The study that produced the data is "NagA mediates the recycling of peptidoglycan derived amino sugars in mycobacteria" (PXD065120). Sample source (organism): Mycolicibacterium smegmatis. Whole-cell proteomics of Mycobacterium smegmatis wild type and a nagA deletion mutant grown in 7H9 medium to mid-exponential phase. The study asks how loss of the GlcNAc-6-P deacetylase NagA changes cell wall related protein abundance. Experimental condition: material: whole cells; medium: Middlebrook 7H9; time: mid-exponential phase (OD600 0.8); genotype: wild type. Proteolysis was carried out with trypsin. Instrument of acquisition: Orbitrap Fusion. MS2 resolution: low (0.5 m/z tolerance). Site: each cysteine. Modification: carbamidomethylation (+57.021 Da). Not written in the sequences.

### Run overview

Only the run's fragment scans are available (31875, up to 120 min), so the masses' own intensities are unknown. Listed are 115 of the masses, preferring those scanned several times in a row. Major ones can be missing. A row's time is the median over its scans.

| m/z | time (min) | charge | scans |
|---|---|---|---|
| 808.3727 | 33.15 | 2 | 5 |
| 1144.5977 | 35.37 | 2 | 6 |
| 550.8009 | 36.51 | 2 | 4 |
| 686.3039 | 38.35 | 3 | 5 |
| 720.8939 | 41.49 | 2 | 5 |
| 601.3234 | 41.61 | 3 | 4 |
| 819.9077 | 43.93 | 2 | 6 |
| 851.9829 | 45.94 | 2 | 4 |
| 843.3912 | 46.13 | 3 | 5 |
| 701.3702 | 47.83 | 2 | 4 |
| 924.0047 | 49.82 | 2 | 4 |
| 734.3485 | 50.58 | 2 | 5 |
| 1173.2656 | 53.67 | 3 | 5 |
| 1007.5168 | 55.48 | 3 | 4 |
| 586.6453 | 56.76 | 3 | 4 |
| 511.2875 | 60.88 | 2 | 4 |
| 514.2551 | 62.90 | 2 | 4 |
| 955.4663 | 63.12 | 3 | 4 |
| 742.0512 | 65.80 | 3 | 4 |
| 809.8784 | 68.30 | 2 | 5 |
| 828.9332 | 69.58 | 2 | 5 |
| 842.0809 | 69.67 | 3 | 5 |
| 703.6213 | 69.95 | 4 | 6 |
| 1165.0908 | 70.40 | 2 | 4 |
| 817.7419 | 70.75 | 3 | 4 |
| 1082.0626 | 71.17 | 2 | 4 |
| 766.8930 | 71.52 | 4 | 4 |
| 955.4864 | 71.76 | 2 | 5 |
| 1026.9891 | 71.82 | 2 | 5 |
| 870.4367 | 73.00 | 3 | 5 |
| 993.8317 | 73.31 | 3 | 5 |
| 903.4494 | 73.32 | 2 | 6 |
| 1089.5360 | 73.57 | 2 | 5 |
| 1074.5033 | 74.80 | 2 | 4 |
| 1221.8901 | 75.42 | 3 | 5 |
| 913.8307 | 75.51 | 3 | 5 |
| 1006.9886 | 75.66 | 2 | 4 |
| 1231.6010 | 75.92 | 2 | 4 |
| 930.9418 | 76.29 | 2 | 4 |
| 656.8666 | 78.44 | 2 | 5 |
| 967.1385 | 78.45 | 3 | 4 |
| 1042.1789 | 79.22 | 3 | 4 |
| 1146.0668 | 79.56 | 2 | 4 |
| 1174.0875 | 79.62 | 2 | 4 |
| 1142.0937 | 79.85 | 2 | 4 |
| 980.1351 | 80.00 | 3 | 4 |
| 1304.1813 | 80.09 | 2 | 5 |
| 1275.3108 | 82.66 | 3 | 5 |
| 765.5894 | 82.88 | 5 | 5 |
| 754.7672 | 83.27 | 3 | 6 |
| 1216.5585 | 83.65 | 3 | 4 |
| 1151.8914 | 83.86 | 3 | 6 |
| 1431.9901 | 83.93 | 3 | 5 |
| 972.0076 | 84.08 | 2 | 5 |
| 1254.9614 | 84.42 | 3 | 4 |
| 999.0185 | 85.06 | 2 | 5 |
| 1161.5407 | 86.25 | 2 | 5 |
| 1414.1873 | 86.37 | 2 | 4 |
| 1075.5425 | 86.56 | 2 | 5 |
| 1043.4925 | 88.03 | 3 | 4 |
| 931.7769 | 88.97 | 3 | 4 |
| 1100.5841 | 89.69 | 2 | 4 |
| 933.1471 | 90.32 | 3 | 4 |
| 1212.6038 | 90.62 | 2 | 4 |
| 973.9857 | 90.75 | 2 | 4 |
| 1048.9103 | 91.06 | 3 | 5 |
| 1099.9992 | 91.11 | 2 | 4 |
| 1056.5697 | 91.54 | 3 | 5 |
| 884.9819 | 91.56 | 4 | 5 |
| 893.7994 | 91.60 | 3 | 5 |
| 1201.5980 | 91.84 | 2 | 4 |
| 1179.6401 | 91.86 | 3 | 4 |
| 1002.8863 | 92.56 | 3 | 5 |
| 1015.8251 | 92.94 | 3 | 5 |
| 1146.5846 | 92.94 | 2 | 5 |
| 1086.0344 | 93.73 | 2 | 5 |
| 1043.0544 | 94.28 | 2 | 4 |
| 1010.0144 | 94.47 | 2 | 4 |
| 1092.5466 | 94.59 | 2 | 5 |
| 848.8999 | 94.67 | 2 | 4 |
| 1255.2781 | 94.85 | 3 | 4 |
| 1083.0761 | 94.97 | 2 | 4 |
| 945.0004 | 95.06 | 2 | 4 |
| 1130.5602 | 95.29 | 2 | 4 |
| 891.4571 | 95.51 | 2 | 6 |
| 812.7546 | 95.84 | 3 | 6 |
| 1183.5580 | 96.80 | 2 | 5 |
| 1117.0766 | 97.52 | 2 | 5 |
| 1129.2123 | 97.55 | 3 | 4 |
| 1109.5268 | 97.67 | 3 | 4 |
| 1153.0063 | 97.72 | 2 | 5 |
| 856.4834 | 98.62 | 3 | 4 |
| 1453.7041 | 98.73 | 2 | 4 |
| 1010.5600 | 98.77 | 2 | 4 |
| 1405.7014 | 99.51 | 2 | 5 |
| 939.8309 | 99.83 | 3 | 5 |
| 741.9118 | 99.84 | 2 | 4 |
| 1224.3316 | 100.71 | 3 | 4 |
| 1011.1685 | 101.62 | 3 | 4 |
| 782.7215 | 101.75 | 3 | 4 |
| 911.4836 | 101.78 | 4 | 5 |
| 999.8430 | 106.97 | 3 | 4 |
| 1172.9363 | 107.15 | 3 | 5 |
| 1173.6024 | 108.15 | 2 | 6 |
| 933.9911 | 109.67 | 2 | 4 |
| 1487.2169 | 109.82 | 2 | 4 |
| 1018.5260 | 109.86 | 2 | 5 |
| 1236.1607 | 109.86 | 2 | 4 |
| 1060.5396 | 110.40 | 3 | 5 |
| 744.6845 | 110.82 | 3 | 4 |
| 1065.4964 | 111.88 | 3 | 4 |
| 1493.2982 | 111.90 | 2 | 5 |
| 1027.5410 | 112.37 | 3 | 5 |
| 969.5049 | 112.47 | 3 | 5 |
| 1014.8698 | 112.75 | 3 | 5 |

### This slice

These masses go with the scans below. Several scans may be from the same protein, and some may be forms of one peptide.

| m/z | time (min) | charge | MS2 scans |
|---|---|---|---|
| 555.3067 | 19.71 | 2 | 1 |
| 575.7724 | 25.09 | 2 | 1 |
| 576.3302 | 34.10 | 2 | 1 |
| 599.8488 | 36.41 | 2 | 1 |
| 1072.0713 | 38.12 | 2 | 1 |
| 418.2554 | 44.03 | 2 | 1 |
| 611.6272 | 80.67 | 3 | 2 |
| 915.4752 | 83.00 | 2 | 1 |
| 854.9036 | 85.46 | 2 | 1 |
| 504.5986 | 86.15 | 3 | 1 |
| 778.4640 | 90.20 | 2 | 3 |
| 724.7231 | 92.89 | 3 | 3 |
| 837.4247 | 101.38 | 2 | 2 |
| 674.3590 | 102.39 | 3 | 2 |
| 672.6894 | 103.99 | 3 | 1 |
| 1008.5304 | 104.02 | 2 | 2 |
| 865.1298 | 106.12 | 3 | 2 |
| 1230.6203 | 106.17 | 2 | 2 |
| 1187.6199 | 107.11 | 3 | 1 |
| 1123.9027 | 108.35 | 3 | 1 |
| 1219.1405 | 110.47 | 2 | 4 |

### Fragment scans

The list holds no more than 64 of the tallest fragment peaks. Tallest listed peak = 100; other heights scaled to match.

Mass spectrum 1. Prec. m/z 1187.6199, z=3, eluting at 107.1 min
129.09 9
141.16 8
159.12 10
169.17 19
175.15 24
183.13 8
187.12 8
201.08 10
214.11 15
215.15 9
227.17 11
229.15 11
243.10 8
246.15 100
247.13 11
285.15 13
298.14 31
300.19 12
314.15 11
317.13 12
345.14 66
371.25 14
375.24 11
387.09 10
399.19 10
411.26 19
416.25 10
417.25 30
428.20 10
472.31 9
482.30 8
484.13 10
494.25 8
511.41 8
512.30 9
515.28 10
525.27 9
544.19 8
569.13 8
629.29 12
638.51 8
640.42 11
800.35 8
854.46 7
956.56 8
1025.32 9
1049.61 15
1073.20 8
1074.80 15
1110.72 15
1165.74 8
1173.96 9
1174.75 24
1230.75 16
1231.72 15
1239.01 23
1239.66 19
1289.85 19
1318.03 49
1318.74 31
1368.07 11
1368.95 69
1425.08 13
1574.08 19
Best candidate: MNVAPAELTGTEQAVLLVLMAESRPVPNPDLER
Confidence: 90%
From: Uncharacterized protein (MSMEG_3595, A0QYB0)
Fragment assignments: 175.15 y1, 229.15 b2-NH3, 246.15 b2, 317.13 a3, 345.14 b3, 399.19 b4-NH3 or y3-H2O, 416.25 b4, 417.25 y3, 515.28 y4-NH3, 629.29 y5, 956.56 a10, 1025.32 y18^2, 1049.61 y29^3, 1073.20 y30^3, 1074.80 y19^2, 1173.96 y21^2, 1239.01 y22^2, 1318.03 y24^2, 1368.07 y25^2, 1425.08 y26^2

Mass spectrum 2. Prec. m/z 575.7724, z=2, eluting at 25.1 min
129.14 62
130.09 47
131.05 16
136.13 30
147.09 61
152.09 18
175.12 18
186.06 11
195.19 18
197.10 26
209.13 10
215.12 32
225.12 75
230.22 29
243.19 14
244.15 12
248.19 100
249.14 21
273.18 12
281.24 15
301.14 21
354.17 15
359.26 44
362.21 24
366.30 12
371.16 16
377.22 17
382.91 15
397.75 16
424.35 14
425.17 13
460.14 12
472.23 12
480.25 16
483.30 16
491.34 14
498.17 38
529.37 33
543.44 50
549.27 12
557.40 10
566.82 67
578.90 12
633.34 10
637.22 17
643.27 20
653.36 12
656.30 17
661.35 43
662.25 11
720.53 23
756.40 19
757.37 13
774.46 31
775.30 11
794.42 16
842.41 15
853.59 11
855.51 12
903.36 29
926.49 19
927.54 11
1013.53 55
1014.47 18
Best candidate: HSASDYLETK
Confidence: 99%
From: Putative S-adenosyl-L-methionine-dependent methyltransferase MSMEG_1479/MSMEI_1443 (MSMEG_1479, A0QSH3)
Fragment assignments: 129.14 y1-H2O, 136.13 immonium Y, 147.09 y1, 197.10 a2, 225.12 b2, 230.22 y2-H2O, 248.19 y2, 359.26 y3-H2O, 377.22 y3, 480.25 b5-H2O, 498.17 b5, 566.82 prec-H2O^2, 643.27 b6-H2O, 653.36 y5, 661.35 b6, 662.25 b6 iso1, 756.40 b7-H2O, 774.46 b7, 775.30 b7 iso1, 855.51 y7, 903.36 b8, 926.49 y8, 927.54 y8 iso1, 1013.53 y9, 1014.47 y9 iso1

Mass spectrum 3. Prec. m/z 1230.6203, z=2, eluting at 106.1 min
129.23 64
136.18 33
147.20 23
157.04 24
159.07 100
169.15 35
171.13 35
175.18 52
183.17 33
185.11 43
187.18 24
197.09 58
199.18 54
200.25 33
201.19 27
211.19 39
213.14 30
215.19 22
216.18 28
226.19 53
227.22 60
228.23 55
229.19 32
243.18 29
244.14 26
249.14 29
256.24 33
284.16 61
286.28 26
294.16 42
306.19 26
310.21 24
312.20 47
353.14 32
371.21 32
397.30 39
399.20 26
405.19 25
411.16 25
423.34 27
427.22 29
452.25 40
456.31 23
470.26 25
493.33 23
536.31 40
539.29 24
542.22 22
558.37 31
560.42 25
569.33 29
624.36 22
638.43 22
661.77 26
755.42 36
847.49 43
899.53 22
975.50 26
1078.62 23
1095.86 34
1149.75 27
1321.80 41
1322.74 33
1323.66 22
Best candidate: LPWPDGTVVYEIDQPDVIEFK
Confidence: 90%
From: Putative S-adenosyl-L-methionine-dependent methyltransferase MSMEG_1479/MSMEI_1443 (MSMEG_1479, A0QSH3)
Fragment assignments: 129.23 y1-H2O, 136.18 immonium Y, 147.20 y1, 159.07 immonium W, 183.17 a2, 211.19 b2, 294.16 y2, 397.30 b3, 405.19 y3-H2O, 423.34 y3, 536.31 y4, 638.43 a6, 847.49 y7, 975.50 y8

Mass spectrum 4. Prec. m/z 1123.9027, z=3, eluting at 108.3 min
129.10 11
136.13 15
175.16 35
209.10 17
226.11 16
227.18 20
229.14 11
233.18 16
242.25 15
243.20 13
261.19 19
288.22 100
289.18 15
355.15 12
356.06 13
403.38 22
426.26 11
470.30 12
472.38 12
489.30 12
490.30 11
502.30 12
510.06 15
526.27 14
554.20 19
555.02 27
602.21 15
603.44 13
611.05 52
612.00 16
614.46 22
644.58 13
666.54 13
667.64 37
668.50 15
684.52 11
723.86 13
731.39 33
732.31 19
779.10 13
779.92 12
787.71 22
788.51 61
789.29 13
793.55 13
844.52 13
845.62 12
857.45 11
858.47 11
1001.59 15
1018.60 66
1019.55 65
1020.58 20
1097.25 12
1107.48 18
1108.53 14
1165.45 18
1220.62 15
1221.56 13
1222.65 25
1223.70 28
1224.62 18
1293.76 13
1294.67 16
Best candidate: HAPQCPESAELLQLLFLEAGFPQGAYVDIR
Confidence: 99%
From: [NADP+] succinate-semialdehyde dehydrogenase (MSMEG_6452, A0R678)
Fragment assignments: 136.13 immonium Y, 175.16 y1, 209.10 b2, 288.22 y2, 403.38 y3, 502.30 y4, 554.20 b10^2, 611.05 b11^2, 667.64 b12^2, 731.39 b13^2, 793.55 y7, 844.52 b15^2, 1018.60 y9, 1107.48 b10, 1108.53 b10 iso1, 1220.62 b11, 1221.56 b11 iso1, 1222.65 y11, 1293.76 y12

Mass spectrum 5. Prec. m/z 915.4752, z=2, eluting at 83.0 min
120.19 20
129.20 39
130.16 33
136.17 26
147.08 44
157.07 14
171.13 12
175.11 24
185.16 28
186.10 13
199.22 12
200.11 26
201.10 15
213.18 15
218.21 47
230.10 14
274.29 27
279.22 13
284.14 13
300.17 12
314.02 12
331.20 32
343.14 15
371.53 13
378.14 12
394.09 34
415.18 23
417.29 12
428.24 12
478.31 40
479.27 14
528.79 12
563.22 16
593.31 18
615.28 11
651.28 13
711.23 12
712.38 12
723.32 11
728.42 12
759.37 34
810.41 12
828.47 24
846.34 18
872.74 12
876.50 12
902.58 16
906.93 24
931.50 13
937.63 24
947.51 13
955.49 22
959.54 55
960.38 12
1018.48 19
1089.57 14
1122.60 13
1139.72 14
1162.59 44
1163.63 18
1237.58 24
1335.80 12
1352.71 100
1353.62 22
Best candidate: RFIVNESIYDDFLAK
Confidence: 99%
From: [NADP+] succinate-semialdehyde dehydrogenase (MSMEG_6452, A0R678)
Fragment assignments: 120.19 immonium F, 129.20 a1, 136.17 immonium Y, 147.08 y1, 200.11 y2-H2O, 218.21 y2, 331.20 y3, 417.29 b3, 478.31 y4, 479.27 y4 iso1, 593.31 y5, 759.37 b6, 828.47 b7-H2O, 846.34 b7, 931.50 a8, 959.54 b8, 960.38 b8 iso1, 1122.60 b9, 1237.58 b10, 1352.71 b11, 1353.62 b11 iso1

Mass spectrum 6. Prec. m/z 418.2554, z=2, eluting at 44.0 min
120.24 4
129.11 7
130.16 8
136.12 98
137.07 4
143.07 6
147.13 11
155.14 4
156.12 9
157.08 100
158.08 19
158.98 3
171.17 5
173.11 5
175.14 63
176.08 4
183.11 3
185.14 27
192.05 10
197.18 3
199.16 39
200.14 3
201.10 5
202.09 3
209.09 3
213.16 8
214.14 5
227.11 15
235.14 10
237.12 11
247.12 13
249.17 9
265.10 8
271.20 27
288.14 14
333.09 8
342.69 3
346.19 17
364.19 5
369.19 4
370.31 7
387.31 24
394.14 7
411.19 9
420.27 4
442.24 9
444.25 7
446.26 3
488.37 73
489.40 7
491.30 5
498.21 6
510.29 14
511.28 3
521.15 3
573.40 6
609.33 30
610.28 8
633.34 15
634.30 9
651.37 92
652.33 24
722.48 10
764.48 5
Best candidate: ALYTVLR
Confidence: 99%
From: Uncharacterized protein (MSMEG_3595, A0QYB0)
Fragment assignments: 136.12 immonium Y, 157.08 a2 or y1-H2O, 175.14 y1, 185.14 b2, 271.20 y2-NH3, 288.14 y2, 370.31 y3-NH3, 387.31 y3, 488.37 y4, 489.40 y4 iso1, 633.34 y5-H2O, 651.37 y5, 652.33 y5 iso1, 764.48 y6

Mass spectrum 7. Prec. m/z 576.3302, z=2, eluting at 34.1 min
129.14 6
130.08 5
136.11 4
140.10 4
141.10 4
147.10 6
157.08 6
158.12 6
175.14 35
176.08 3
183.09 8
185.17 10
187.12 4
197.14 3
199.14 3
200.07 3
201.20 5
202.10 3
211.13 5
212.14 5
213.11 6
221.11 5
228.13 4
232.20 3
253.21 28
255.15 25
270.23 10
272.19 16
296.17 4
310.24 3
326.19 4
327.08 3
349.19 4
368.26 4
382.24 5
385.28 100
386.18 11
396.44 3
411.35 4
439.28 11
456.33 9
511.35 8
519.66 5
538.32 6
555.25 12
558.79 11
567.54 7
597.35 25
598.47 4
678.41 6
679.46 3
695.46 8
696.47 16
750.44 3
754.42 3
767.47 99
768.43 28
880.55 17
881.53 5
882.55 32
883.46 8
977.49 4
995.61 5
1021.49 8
Best candidate: LRGEVPDLPR
Confidence: 99%
From: Uncharacterized protein (MSMEG_3595, A0QYB0)
Fragment assignments: 157.08 y1-H2O, 158.12 y1-NH3, 175.14 y1, 253.21 b2-NH3, 255.15 y2-NH3, 270.23 b2, 272.19 y2, 310.24 b3-NH3, 368.26 y3-NH3, 385.28 y3, 386.18 y3 iso1, 439.28 b4-NH3, 456.33 b4, 538.32 b5-NH3, 555.25 b5, 597.35 y5, 598.47 y5 iso1, 678.41 y6-H2O, 696.47 y6, 750.44 b7-NH3, 767.47 b7, 768.43 b7 iso1, 880.55 b8, 881.53 b8 iso1, 882.55 y8, 883.46 y8 iso1, 977.49 b9, 1021.49 y9-NH3

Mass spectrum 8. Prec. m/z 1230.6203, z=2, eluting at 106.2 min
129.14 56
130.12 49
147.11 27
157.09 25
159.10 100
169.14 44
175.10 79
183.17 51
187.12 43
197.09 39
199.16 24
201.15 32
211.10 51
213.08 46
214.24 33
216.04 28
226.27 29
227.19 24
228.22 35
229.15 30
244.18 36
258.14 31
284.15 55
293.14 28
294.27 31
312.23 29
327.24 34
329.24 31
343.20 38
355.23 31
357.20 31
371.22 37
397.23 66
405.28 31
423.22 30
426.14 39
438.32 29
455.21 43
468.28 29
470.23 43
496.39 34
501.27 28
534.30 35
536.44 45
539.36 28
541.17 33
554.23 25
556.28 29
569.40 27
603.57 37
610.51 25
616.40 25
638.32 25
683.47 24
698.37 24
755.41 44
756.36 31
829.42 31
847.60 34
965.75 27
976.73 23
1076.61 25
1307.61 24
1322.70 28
The same precursor as scan 3 and at about the same time. Shared peaks include that scan's b2, b3, y1, y2, y3 and y4.
Best candidate: LPWPDGTVVYEIDQPDVIEFK
Confidence: 90%
From: Putative S-adenosyl-L-methionine-dependent methyltransferase MSMEG_1479/MSMEI_1443 (MSMEG_1479, A0QSH3)
Fragment assignments: 129.14 y1-H2O, 147.11 y1, 159.10 immonium W, 183.17 a2, 211.10 b2, 294.27 y2, 397.23 b3, 423.22 y3, 536.44 y4, 638.32 a6, 847.60 y7 or y14^2, 965.75 b9

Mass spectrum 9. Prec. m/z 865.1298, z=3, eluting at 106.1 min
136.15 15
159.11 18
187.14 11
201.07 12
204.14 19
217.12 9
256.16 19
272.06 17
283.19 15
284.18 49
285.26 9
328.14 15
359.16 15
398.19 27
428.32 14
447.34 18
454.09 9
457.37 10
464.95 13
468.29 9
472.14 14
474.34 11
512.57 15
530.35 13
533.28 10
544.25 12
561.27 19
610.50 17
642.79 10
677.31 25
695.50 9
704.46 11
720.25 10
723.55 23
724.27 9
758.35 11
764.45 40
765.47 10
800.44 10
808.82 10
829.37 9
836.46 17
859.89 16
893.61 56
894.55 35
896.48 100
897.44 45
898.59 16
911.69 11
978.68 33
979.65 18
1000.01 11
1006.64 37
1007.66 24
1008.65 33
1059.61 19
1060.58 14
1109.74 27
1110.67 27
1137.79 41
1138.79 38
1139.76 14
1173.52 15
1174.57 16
Best candidate: RSPIGVLLGIMPWNYPYYQVAR
Confidence: 99%
From: [NADP+] succinate-semialdehyde dehydrogenase (MSMEG_6452, A0R678)
Fragment assignments: 136.15 immonium Y, 159.11 immonium W, 256.16 b5^2, 447.34 b9^2, 530.35 y8^2, 610.50 b6, 695.50 a7, 723.55 b7, 836.46 b8, 893.61 b9, 894.55 b9 iso1, 896.48 y7, 897.44 y7 iso1, 978.68 a10, 1006.64 b10, 1007.66 b10 iso1, 1059.61 y8, 1060.58 y8 iso1, 1137.79 b11, 1173.52 y9, 1174.57 b20^2

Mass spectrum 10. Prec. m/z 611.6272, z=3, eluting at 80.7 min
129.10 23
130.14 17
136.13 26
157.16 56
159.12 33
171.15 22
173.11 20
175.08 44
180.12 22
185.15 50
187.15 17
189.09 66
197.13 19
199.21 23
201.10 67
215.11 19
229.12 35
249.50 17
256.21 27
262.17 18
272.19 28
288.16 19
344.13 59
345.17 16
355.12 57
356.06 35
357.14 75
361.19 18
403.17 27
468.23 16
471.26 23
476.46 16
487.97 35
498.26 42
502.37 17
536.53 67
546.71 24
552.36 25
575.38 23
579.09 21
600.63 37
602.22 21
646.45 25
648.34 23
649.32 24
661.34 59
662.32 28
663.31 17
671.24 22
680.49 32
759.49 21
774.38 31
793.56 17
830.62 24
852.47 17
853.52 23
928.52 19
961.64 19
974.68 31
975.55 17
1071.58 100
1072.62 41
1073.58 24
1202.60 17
Best candidate: MGVDIDMPSLIYHGER
Confidence: 99%
From: Putative S-adenosyl-L-methionine-dependent methyltransferase MSMEG_1479/MSMEI_1443 (MSMEG_1479, A0QSH3)
Fragment assignments: 136.13 immonium Y, 157.16 y1-H2O, 171.15 b2-H2O, 175.08 y1, 189.09 b2, 288.16 b3, 344.13 y3-NH3, 361.19 y3, 403.17 b4, 487.97 y8^2, 498.26 y4, 536.53 y9^2, 602.22 y10^2, 661.34 y5, 662.32 y5 iso1, 774.38 y6, 1071.58 y9, 1072.62 y9 iso1, 1202.60 y10

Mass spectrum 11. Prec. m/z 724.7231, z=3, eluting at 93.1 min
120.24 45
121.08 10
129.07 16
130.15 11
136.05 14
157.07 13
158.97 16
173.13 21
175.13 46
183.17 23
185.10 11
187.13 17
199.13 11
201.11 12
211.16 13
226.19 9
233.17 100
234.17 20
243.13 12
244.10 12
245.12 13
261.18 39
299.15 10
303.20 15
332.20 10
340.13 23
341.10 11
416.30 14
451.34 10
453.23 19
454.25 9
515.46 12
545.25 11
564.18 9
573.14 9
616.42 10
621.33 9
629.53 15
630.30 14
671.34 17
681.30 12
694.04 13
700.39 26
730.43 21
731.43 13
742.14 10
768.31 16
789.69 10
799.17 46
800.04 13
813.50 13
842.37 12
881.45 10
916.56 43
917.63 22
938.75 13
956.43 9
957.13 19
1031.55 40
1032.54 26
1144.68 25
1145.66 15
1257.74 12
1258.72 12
Best candidate: FLADEPIELLDGEGSAVIKR
Confidence: 99%
From: [NADP+] succinate-semialdehyde dehydrogenase (MSMEG_6452, A0R678)
Fragment assignments: 120.24 immonium F, 175.13 y1, 233.17 a2, 243.13 b2-H2O, 261.18 b2, 303.20 y2, 332.20 b3, 416.30 y3, 515.46 y4, 573.14 y11^2, 629.53 y12^2, 694.04 y13^2, 730.43 y7, 799.17 y15^2, 916.56 y9, 917.63 y9 iso1, 956.43 y18^2, 1031.55 y10, 1032.54 y10 iso1, 1144.68 y11, 1145.66 y11 iso1, 1257.74 y12, 1258.72 y12 iso1

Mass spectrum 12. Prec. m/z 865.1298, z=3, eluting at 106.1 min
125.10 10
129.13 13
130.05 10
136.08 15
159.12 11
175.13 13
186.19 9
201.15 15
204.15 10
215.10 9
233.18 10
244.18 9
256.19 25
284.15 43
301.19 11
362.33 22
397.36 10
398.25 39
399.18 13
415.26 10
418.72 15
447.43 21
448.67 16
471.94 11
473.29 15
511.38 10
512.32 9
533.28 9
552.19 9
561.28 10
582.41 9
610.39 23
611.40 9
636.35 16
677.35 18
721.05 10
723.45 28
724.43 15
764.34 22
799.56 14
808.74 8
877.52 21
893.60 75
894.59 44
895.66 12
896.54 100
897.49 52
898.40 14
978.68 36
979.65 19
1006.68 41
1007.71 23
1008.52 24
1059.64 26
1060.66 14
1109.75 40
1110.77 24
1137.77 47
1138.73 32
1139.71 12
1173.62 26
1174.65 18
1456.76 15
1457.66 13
Same precursor as scan 9 and at about the same time. The peaks in common include scan 9's b7, b9, b9^2, b10, b11, y7, y8 and y9.
Best candidate: RSPIGVLLGIMPWNYPYYQVAR
Confidence: 99%
From: [NADP+] succinate-semialdehyde dehydrogenase (MSMEG_6452, A0R678)
Fragment assignments: 129.13 a1, 136.08 immonium Y, 159.12 immonium W, 175.13 y1, 244.18 b2, 256.19 b5^2, 362.33 b7^2, 418.72 b8^2, 447.43 b9^2, 473.29 y4, 511.38 b5, 582.41 a6, 610.39 b6, 611.40 b6 iso1, 636.35 y5, 723.45 b7, 724.43 b7 iso1, 799.56 y6, 893.60 b9, 894.59 b9 iso1, 896.54 y7, 897.49 y7 iso1, 978.68 a10, 1006.68 b10, 1007.71 b10 iso1, 1059.64 y8, 1060.66 y8 iso1, 1137.77 b11, 1138.73 b11 iso1, 1173.62 y9, 1456.76 y11, 1457.66 y11 iso1

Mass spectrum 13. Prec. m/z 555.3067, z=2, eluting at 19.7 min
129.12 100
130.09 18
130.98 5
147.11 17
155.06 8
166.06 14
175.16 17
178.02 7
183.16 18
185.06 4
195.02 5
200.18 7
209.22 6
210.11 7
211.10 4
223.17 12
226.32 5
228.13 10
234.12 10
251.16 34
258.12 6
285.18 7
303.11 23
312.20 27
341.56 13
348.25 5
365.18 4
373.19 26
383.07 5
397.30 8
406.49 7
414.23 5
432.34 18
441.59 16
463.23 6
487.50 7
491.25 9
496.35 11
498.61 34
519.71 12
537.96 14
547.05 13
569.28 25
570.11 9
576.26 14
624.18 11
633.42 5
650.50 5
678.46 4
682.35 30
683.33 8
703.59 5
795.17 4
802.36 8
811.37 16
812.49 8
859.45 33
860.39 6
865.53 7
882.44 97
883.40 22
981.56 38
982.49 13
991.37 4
Best candidate: KVAELHEQR
Confidence: 99%
From: [NADP+] succinate-semialdehyde dehydrogenase (MSMEG_6452, A0R678)
Fragment assignments: 175.16 y1, 200.18 a2, 210.11 b2-H2O, 228.13 b2, 303.11 y2, 414.23 y3-H2O, 432.34 y3, 491.25 y8^2, 569.28 y4, 570.11 y4 iso1, 678.46 b6, 682.35 y5, 683.33 y5 iso1, 811.37 y6, 812.49 y6 iso1, 882.44 y7, 883.40 y7 iso1, 981.56 y8, 982.49 y8 iso1

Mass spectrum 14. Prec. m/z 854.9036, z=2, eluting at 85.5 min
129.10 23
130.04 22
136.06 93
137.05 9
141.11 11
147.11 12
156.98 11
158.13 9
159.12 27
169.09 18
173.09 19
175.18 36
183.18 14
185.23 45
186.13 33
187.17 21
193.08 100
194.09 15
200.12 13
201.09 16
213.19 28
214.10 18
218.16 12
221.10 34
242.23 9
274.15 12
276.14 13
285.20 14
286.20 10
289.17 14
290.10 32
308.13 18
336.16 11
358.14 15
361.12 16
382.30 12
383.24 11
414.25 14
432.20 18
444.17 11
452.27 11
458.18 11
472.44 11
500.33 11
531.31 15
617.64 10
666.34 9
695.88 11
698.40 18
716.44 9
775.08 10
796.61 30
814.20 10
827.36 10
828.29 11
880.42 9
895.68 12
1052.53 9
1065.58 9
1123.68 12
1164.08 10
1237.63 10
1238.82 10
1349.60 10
Best candidate: NVFAGMFDEPTPEVR
Confidence: 90%
From: IS1096, tnpR protein (MSMEG_0203, A0QNY0)
Fragment assignments: 175.18 y1, 214.10 b2, 274.15 y2, 361.12 b3, 414.25 b4-H2O or y7^2, 432.20 b4, 500.33 y4, 698.40 y6, 827.36 y7

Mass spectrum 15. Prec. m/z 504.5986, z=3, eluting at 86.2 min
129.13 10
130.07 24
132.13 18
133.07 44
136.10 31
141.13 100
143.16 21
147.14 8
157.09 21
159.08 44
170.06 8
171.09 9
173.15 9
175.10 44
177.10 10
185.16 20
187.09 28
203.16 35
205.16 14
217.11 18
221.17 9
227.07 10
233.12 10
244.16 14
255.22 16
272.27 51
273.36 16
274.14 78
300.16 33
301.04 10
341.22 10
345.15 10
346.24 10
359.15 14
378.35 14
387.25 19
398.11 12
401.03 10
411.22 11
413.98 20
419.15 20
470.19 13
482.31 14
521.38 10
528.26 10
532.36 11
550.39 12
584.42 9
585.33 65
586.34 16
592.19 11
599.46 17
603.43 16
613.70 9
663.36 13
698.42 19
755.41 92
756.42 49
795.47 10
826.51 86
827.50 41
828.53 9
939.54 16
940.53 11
Best candidate: ATNEQVANIIADPR
Confidence: 90%
From: [NADP+] succinate-semialdehyde dehydrogenase (MSMEG_6452, A0R678)
Fragment assignments: 157.09 y1-H2O, 173.15 b2, 175.10 y1, 255.22 y2-NH3, 272.27 y2, 387.25 y3, 398.11 b4-H2O, 613.70 y11^2

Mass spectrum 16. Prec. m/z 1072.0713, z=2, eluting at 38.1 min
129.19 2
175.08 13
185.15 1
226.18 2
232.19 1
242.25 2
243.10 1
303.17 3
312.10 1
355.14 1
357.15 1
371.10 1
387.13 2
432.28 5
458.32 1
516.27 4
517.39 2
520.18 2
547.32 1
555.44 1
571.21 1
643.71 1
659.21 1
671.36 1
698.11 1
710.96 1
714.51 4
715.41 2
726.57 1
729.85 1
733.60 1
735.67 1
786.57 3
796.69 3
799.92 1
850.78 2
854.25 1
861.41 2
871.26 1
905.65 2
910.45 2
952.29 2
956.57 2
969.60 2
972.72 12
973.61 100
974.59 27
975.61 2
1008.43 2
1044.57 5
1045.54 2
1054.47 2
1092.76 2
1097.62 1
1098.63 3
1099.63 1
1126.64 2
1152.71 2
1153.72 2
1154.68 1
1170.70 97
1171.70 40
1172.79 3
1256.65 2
Best candidate: LEDQVKSAVEAGAKLTAAGER
Confidence: 90%
From: [NADP+] succinate-semialdehyde dehydrogenase (MSMEG_6452, A0R678)
Fragment assignments: 175.08 y1, 432.28 y4, 973.61 y10, 974.59 y10 iso1, 1044.57 y11, 1045.54 y11 iso1, 1153.72 b11-NH3, 1154.68 b11-NH3 iso1, 1170.70 b11, 1171.70 b11 iso1

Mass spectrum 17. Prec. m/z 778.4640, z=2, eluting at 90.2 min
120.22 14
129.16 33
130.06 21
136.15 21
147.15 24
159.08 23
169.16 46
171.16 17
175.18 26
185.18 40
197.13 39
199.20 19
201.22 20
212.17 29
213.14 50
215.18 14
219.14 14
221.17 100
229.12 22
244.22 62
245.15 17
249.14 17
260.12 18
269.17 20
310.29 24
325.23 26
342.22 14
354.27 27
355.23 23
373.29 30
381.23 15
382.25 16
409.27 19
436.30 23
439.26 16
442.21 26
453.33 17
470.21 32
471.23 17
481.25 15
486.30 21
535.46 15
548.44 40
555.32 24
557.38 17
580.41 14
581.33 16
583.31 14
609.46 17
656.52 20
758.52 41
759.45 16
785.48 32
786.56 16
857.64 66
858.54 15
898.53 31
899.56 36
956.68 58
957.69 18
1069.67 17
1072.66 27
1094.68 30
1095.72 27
Best candidate: FAGPNLVVGNTILLK
Confidence: 99%
From: [NADP+] succinate-semialdehyde dehydrogenase (MSMEG_6452, A0R678)
Fragment assignments: 129.16 y1-H2O, 147.15 y1, 201.22 b2-H2O, 219.14 b2, 260.12 y2, 373.29 y3 or b4, 470.21 b5-NH3, 486.30 y4, 535.46 y10^2, 583.31 b6-NH3, 758.52 y7, 759.45 y7 iso1, 857.64 y8, 858.54 y8 iso1, 956.68 y9, 957.69 y9 iso1, 1069.67 y10

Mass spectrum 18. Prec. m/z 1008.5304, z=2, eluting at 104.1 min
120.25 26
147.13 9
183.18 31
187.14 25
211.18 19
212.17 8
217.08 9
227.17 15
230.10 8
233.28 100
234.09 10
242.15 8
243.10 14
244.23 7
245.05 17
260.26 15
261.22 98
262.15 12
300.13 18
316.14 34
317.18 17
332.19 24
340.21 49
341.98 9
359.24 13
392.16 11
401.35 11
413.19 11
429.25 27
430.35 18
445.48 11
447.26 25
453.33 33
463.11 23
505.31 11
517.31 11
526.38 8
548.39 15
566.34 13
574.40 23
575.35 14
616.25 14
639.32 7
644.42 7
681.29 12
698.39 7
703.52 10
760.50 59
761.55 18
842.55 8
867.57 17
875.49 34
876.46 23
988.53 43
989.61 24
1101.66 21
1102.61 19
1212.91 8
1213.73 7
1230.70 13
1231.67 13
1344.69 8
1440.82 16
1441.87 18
Compared with scan 11, this peptide measures about 156.10 Da lighter. The peaks in common include scan 11's b2 and b3. Shifted by that mass: scan 11's y2 to 147.13 (y1 here), y3 to 260.26 (y2 here), y4 to 359.24 (y3 here), y7 to 574.40 (y6 here), y9 to 760.50 (y8 here).
Best candidate: FLADEPIELLDGEGSAVIK
Confidence: 99%
From: [NADP+] succinate-semialdehyde dehydrogenase (MSMEG_6452, A0R678)
Fragment assignments: 147.13 y1, 233.28 a2, 242.15 y2-H2O, 243.10 b2-H2O, 260.26 y2, 261.22 b2, 332.19 b3, 359.24 y3, 429.25 b4-H2O, 430.35 y4, 447.26 b4, 517.31 y5, 548.39 a5, 574.40 y6, 703.52 y7, 760.50 y8, 761.55 y8 iso1, 875.49 y9, 876.46 y9 iso1, 988.53 y10, 989.61 y10 iso1, 1101.66 y11, 1230.70 y12, 1440.82 y14, 1441.87 y14 iso1

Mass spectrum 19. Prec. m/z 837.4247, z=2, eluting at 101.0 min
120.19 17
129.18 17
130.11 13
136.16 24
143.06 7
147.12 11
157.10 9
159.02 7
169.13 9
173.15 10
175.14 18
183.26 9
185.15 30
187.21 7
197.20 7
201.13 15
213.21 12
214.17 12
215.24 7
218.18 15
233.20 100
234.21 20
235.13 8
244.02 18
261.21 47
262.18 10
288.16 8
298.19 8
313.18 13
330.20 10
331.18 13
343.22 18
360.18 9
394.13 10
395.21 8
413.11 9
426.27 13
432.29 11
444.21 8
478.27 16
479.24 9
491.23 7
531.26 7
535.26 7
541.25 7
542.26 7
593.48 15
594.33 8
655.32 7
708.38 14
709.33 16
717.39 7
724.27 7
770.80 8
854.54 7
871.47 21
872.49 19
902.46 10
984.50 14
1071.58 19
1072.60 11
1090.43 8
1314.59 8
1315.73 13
Relative to scan 5, the neutral mass is about 156.10 Da lighter. The peaks in common include scan 5's y1, y2, y3, y4 and y5. Moved by the same mass: scan 5's b3 to 261.21 (b2 here).
Best candidate: FIVNESIYDDFLAK
Confidence: 99%
From: [NADP+] succinate-semialdehyde dehydrogenase (MSMEG_6452, A0R678)
Fragment assignments: 129.18 y1-H2O, 136.16 immonium Y, 147.12 y1, 201.13 y2-NH3, 218.18 y2, 233.20 a2, 261.21 b2, 313.18 y3-H2O, 331.18 y3, 360.18 b3, 478.27 y4, 593.48 y5, 594.33 y5 iso1, 708.38 y6, 854.54 y7-NH3, 871.47 y7, 984.50 y8, 1071.58 y9, 1072.60 y9 iso1, 1314.59 y11

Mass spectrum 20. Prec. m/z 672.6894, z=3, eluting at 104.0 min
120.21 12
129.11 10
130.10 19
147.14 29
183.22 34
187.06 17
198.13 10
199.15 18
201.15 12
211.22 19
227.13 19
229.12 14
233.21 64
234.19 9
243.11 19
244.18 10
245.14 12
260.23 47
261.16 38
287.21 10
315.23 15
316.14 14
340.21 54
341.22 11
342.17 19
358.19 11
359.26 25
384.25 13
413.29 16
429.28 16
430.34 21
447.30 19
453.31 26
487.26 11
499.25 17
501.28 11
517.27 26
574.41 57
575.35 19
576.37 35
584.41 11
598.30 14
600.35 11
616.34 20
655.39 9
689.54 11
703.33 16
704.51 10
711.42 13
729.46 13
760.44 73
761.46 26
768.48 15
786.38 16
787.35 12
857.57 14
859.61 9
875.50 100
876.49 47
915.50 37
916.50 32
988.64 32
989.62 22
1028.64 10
The same neutral mass as scan 18, in a different charge state and at about the same time. Shared peaks include that scan's y3, y4, y5, y6, y7, y8, y9 and y10.
Best candidate: FLADEPIELLDGEGSAVIK
Confidence: 99%
From: [NADP+] succinate-semialdehyde dehydrogenase (MSMEG_6452, A0R678)
Fragment assignments: 120.21 immonium F, 129.11 y1-H2O, 130.10 y1-NH3, 147.14 y1, 233.21 a2, 243.11 b2-H2O or y2-NH3, 260.23 y2, 359.26 y3, 413.29 y4-NH3, 429.28 b4-H2O or y9-H2O^2, 430.34 y4, 447.30 b4, 517.27 y5, 574.41 y6, 575.35 y6 iso1, 576.37 b5, 655.39 b6-H2O, 703.33 y7, 760.44 y8, 761.46 y8 iso1, 768.48 b7-H2O, 786.38 b7, 875.50 y9, 876.49 y9 iso1, 915.50 b8, 988.64 y10, 989.62 y10 iso1, 1028.64 b9

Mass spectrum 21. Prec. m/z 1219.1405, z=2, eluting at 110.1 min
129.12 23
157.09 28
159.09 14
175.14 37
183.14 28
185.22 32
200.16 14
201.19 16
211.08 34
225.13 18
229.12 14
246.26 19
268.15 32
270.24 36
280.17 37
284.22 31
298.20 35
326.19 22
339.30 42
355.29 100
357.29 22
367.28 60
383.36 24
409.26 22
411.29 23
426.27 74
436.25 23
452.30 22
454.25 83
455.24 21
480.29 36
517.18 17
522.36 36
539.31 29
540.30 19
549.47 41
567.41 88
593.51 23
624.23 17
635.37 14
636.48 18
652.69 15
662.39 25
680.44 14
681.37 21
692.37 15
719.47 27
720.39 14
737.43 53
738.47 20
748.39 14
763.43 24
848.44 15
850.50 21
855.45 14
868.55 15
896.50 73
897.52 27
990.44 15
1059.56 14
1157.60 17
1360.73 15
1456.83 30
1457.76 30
Against scan 9, this peptide measures about 156.10 Da lighter. The peaks in common include that scan's y7 and y8. Shifted by that mass: that scan's b6 to 454.25 (b5 here), b7 to 567.41 (b6 here), b8 to 680.44 (b7 here), b9 to 737.43 (b8 here), b10 to 850.50 (b9 here).
Best candidate: SPIGVLLGIMPWNYPYYQVAR
Confidence: 99%
From: [NADP+] succinate-semialdehyde dehydrogenase (MSMEG_6452, A0R678)
Fragment assignments: 157.09 a2 or y1-H2O, 159.09 immonium W, 175.14 y1, 185.22 b2, 229.12 y2-NH3, 246.26 y2, 270.24 a3, 280.17 b3-H2O, 298.20 b3, 355.29 b4, 426.27 a5, 436.25 b5-H2O, 454.25 b5, 455.24 b5 iso1, 539.31 a6, 549.47 b6-H2O, 567.41 b6, 636.48 y5, 662.39 b7-H2O, 680.44 b7, 719.47 b8-H2O, 720.39 b8-H2O iso1, 737.43 b8, 738.47 b8 iso1, 850.50 b9, 896.50 y7, 897.52 y7 iso1, 1059.56 y8, 1360.73 b13-H2O, 1456.83 y11, 1457.76 y11 iso1

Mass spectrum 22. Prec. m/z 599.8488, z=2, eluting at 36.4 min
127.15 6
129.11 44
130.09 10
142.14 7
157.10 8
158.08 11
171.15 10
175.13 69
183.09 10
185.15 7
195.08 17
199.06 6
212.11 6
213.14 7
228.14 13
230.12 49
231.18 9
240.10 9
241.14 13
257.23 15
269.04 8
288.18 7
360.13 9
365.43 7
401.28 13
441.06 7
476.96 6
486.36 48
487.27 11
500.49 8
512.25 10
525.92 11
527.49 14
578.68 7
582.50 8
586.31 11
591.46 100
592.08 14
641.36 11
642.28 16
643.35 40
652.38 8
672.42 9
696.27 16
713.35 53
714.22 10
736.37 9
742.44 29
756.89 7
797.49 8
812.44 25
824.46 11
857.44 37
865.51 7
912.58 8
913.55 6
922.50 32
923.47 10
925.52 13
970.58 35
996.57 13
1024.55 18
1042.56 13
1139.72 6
Best candidate: REQLADVIVR
Confidence: 99%
From: [NADP+] succinate-semialdehyde dehydrogenase (MSMEG_6452, A0R678)
Fragment assignments: 129.11 a1, 157.10 y1-H2O, 158.08 y1-NH3, 175.13 y1, 257.23 y2-NH3, 269.04 b2-NH3, 486.36 y4, 487.27 y4 iso1, 672.42 y6, 696.27 b6-NH3, 713.35 b6, 714.22 b6 iso1, 812.44 b7, 925.52 b8, 996.57 a9, 1024.55 b9, 1042.56 y9

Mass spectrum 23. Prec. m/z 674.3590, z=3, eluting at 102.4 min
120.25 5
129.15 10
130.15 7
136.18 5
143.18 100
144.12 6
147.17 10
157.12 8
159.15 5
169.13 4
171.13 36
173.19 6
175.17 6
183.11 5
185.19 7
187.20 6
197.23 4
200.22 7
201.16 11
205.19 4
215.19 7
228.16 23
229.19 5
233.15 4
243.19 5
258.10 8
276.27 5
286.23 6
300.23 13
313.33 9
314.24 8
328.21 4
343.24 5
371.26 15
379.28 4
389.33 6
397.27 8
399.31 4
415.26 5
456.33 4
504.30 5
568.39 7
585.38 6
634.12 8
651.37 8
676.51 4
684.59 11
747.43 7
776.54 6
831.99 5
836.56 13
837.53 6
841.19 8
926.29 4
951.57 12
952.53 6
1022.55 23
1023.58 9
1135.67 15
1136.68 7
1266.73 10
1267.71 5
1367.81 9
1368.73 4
Best candidate: AVGIEALTMLADGKFDIEK
Confidence: 99%
From: Putative S-adenosyl-L-methionine-dependent methyltransferase MSMEG_1479/MSMEI_1443 (MSMEG_1479, A0QSH3)
Fragment assignments: 120.25 immonium F, 129.15 y1-H2O, 143.18 a2, 147.17 y1, 171.13 b2, 200.22 a3, 228.16 b3, 276.27 y2, 313.33 a4, 371.26 y3-H2O, 389.33 y3, 504.30 y4, 568.39 y10^2, 634.12 y11^2, 651.37 y5, 684.59 y12^2, 776.54 y14^2, 831.99 y15-H2O^2, 836.56 y7, 837.53 y7 iso1, 841.19 y15^2, 926.29 y17^2, 951.57 y8, 952.53 y8 iso1, 1022.55 y9, 1023.58 y9 iso1, 1135.67 y10, 1136.68 y10 iso1, 1266.73 y11, 1267.71 y11 iso1, 1367.81 y12, 1368.73 y12 iso1

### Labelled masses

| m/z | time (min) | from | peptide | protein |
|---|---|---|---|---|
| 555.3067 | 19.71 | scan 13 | KVAELHEQR | [NADP+] succinate-semialdehyde dehydrogenase (A0R678) |
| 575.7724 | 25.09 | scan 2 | HSASDYLETK | MSMEG_1479 |
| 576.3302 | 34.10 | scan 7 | LRGEVPDLPR | Uncharacterized protein (A0QYB0) |
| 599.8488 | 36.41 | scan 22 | REQLADVIVR | [NADP+] succinate-semialdehyde dehydrogenase (A0R678) |
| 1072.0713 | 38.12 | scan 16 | LEDQVKSAVEAGAKLTAAGER | [NADP+] succinate-semialdehyde dehydrogenase (A0R678) |
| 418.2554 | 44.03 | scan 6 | ALYTVLR | Uncharacterized protein (A0QYB0) |
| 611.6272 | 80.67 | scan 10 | MGVDIDMPSLIYHGER | MSMEG_1479 |
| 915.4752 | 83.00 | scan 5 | RFIVNESIYDDFLAK | [NADP+] succinate-semialdehyde dehydrogenase (A0R678) |
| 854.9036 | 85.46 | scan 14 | NVFAGMFDEPTPEVR | IS1096, tnpR protein (A0QNY0) |
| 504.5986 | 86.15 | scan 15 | ATNEQVANIIADPR | [NADP+] succinate-semialdehyde dehydrogenase (A0R678) |
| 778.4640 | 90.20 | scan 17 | FAGPNLVVGNTILLK | [NADP+] succinate-semialdehyde dehydrogenase (A0R678) |
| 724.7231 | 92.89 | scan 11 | FLADEPIELLDGEGSAVIKR | [NADP+] succinate-semialdehyde dehydrogenase (A0R678) |
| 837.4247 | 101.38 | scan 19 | FIVNESIYDDFLAK | [NADP+] succinate-semialdehyde dehydrogenase (A0R678) |
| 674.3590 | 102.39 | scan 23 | AVGIEALTMLADGKFDIEK | MSMEG_1479 |
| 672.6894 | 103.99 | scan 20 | FLADEPIELLDGEGSAVIK | [NADP+] succinate-semialdehyde dehydrogenase (A0R678) |
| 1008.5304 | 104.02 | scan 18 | FLADEPIELLDGEGSAVIK | [NADP+] succinate-semialdehyde dehydrogenase (A0R678) |
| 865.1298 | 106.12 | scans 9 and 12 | RSPIGVLLGIMPWNYPYYQVAR | [NADP+] succinate-semialdehyde dehydrogenase (A0R678) |
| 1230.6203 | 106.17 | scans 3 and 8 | LPWPDGTVVYEIDQPDVIEFK | MSMEG_1479 |
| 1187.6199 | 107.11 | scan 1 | MNVAPAELTGTEQAVLLVLMAESRPVPNPDLER | Uncharacterized protein (A0QYB0) |
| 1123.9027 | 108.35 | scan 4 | HAPQCPESAELLQLLFLEAGFPQGAYVDIR | [NADP+] succinate-semialdehyde dehydrogenase (A0R678) |
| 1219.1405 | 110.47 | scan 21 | SPIGVLLGIMPWNYPYYQVAR | [NADP+] succinate-semialdehyde dehydrogenase (A0R678) |

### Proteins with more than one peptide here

- Scans 1, 6 and 7: 3 peptides of Uncharacterized protein (MSMEG_3595, A0QYB0). These scans cover residues 1-33, 90-96 and 163-172 of its 222 residues.
- Scans 2, 3, 8, 10 and 23: 4 peptides of Putative S-adenosyl-L-methionine-dependent methyltransferase MSMEG_1479/MSMEI_1443 (MSMEG_1479, A0QSH3). These scans cover residues 48-66, 118-138 and 238-263 of its 303 residues.
- Scans 4, 5, 9, 11, 12, 13, 15, 16, 17, 18, 19, 20, 21 and 22: 12 peptides of [NADP+] succinate-semialdehyde dehydrogenase (MSMEG_6452, A0R678). These scans cover residues 57-75, 105-204, 273-287 and 311-331 of its 450 residues.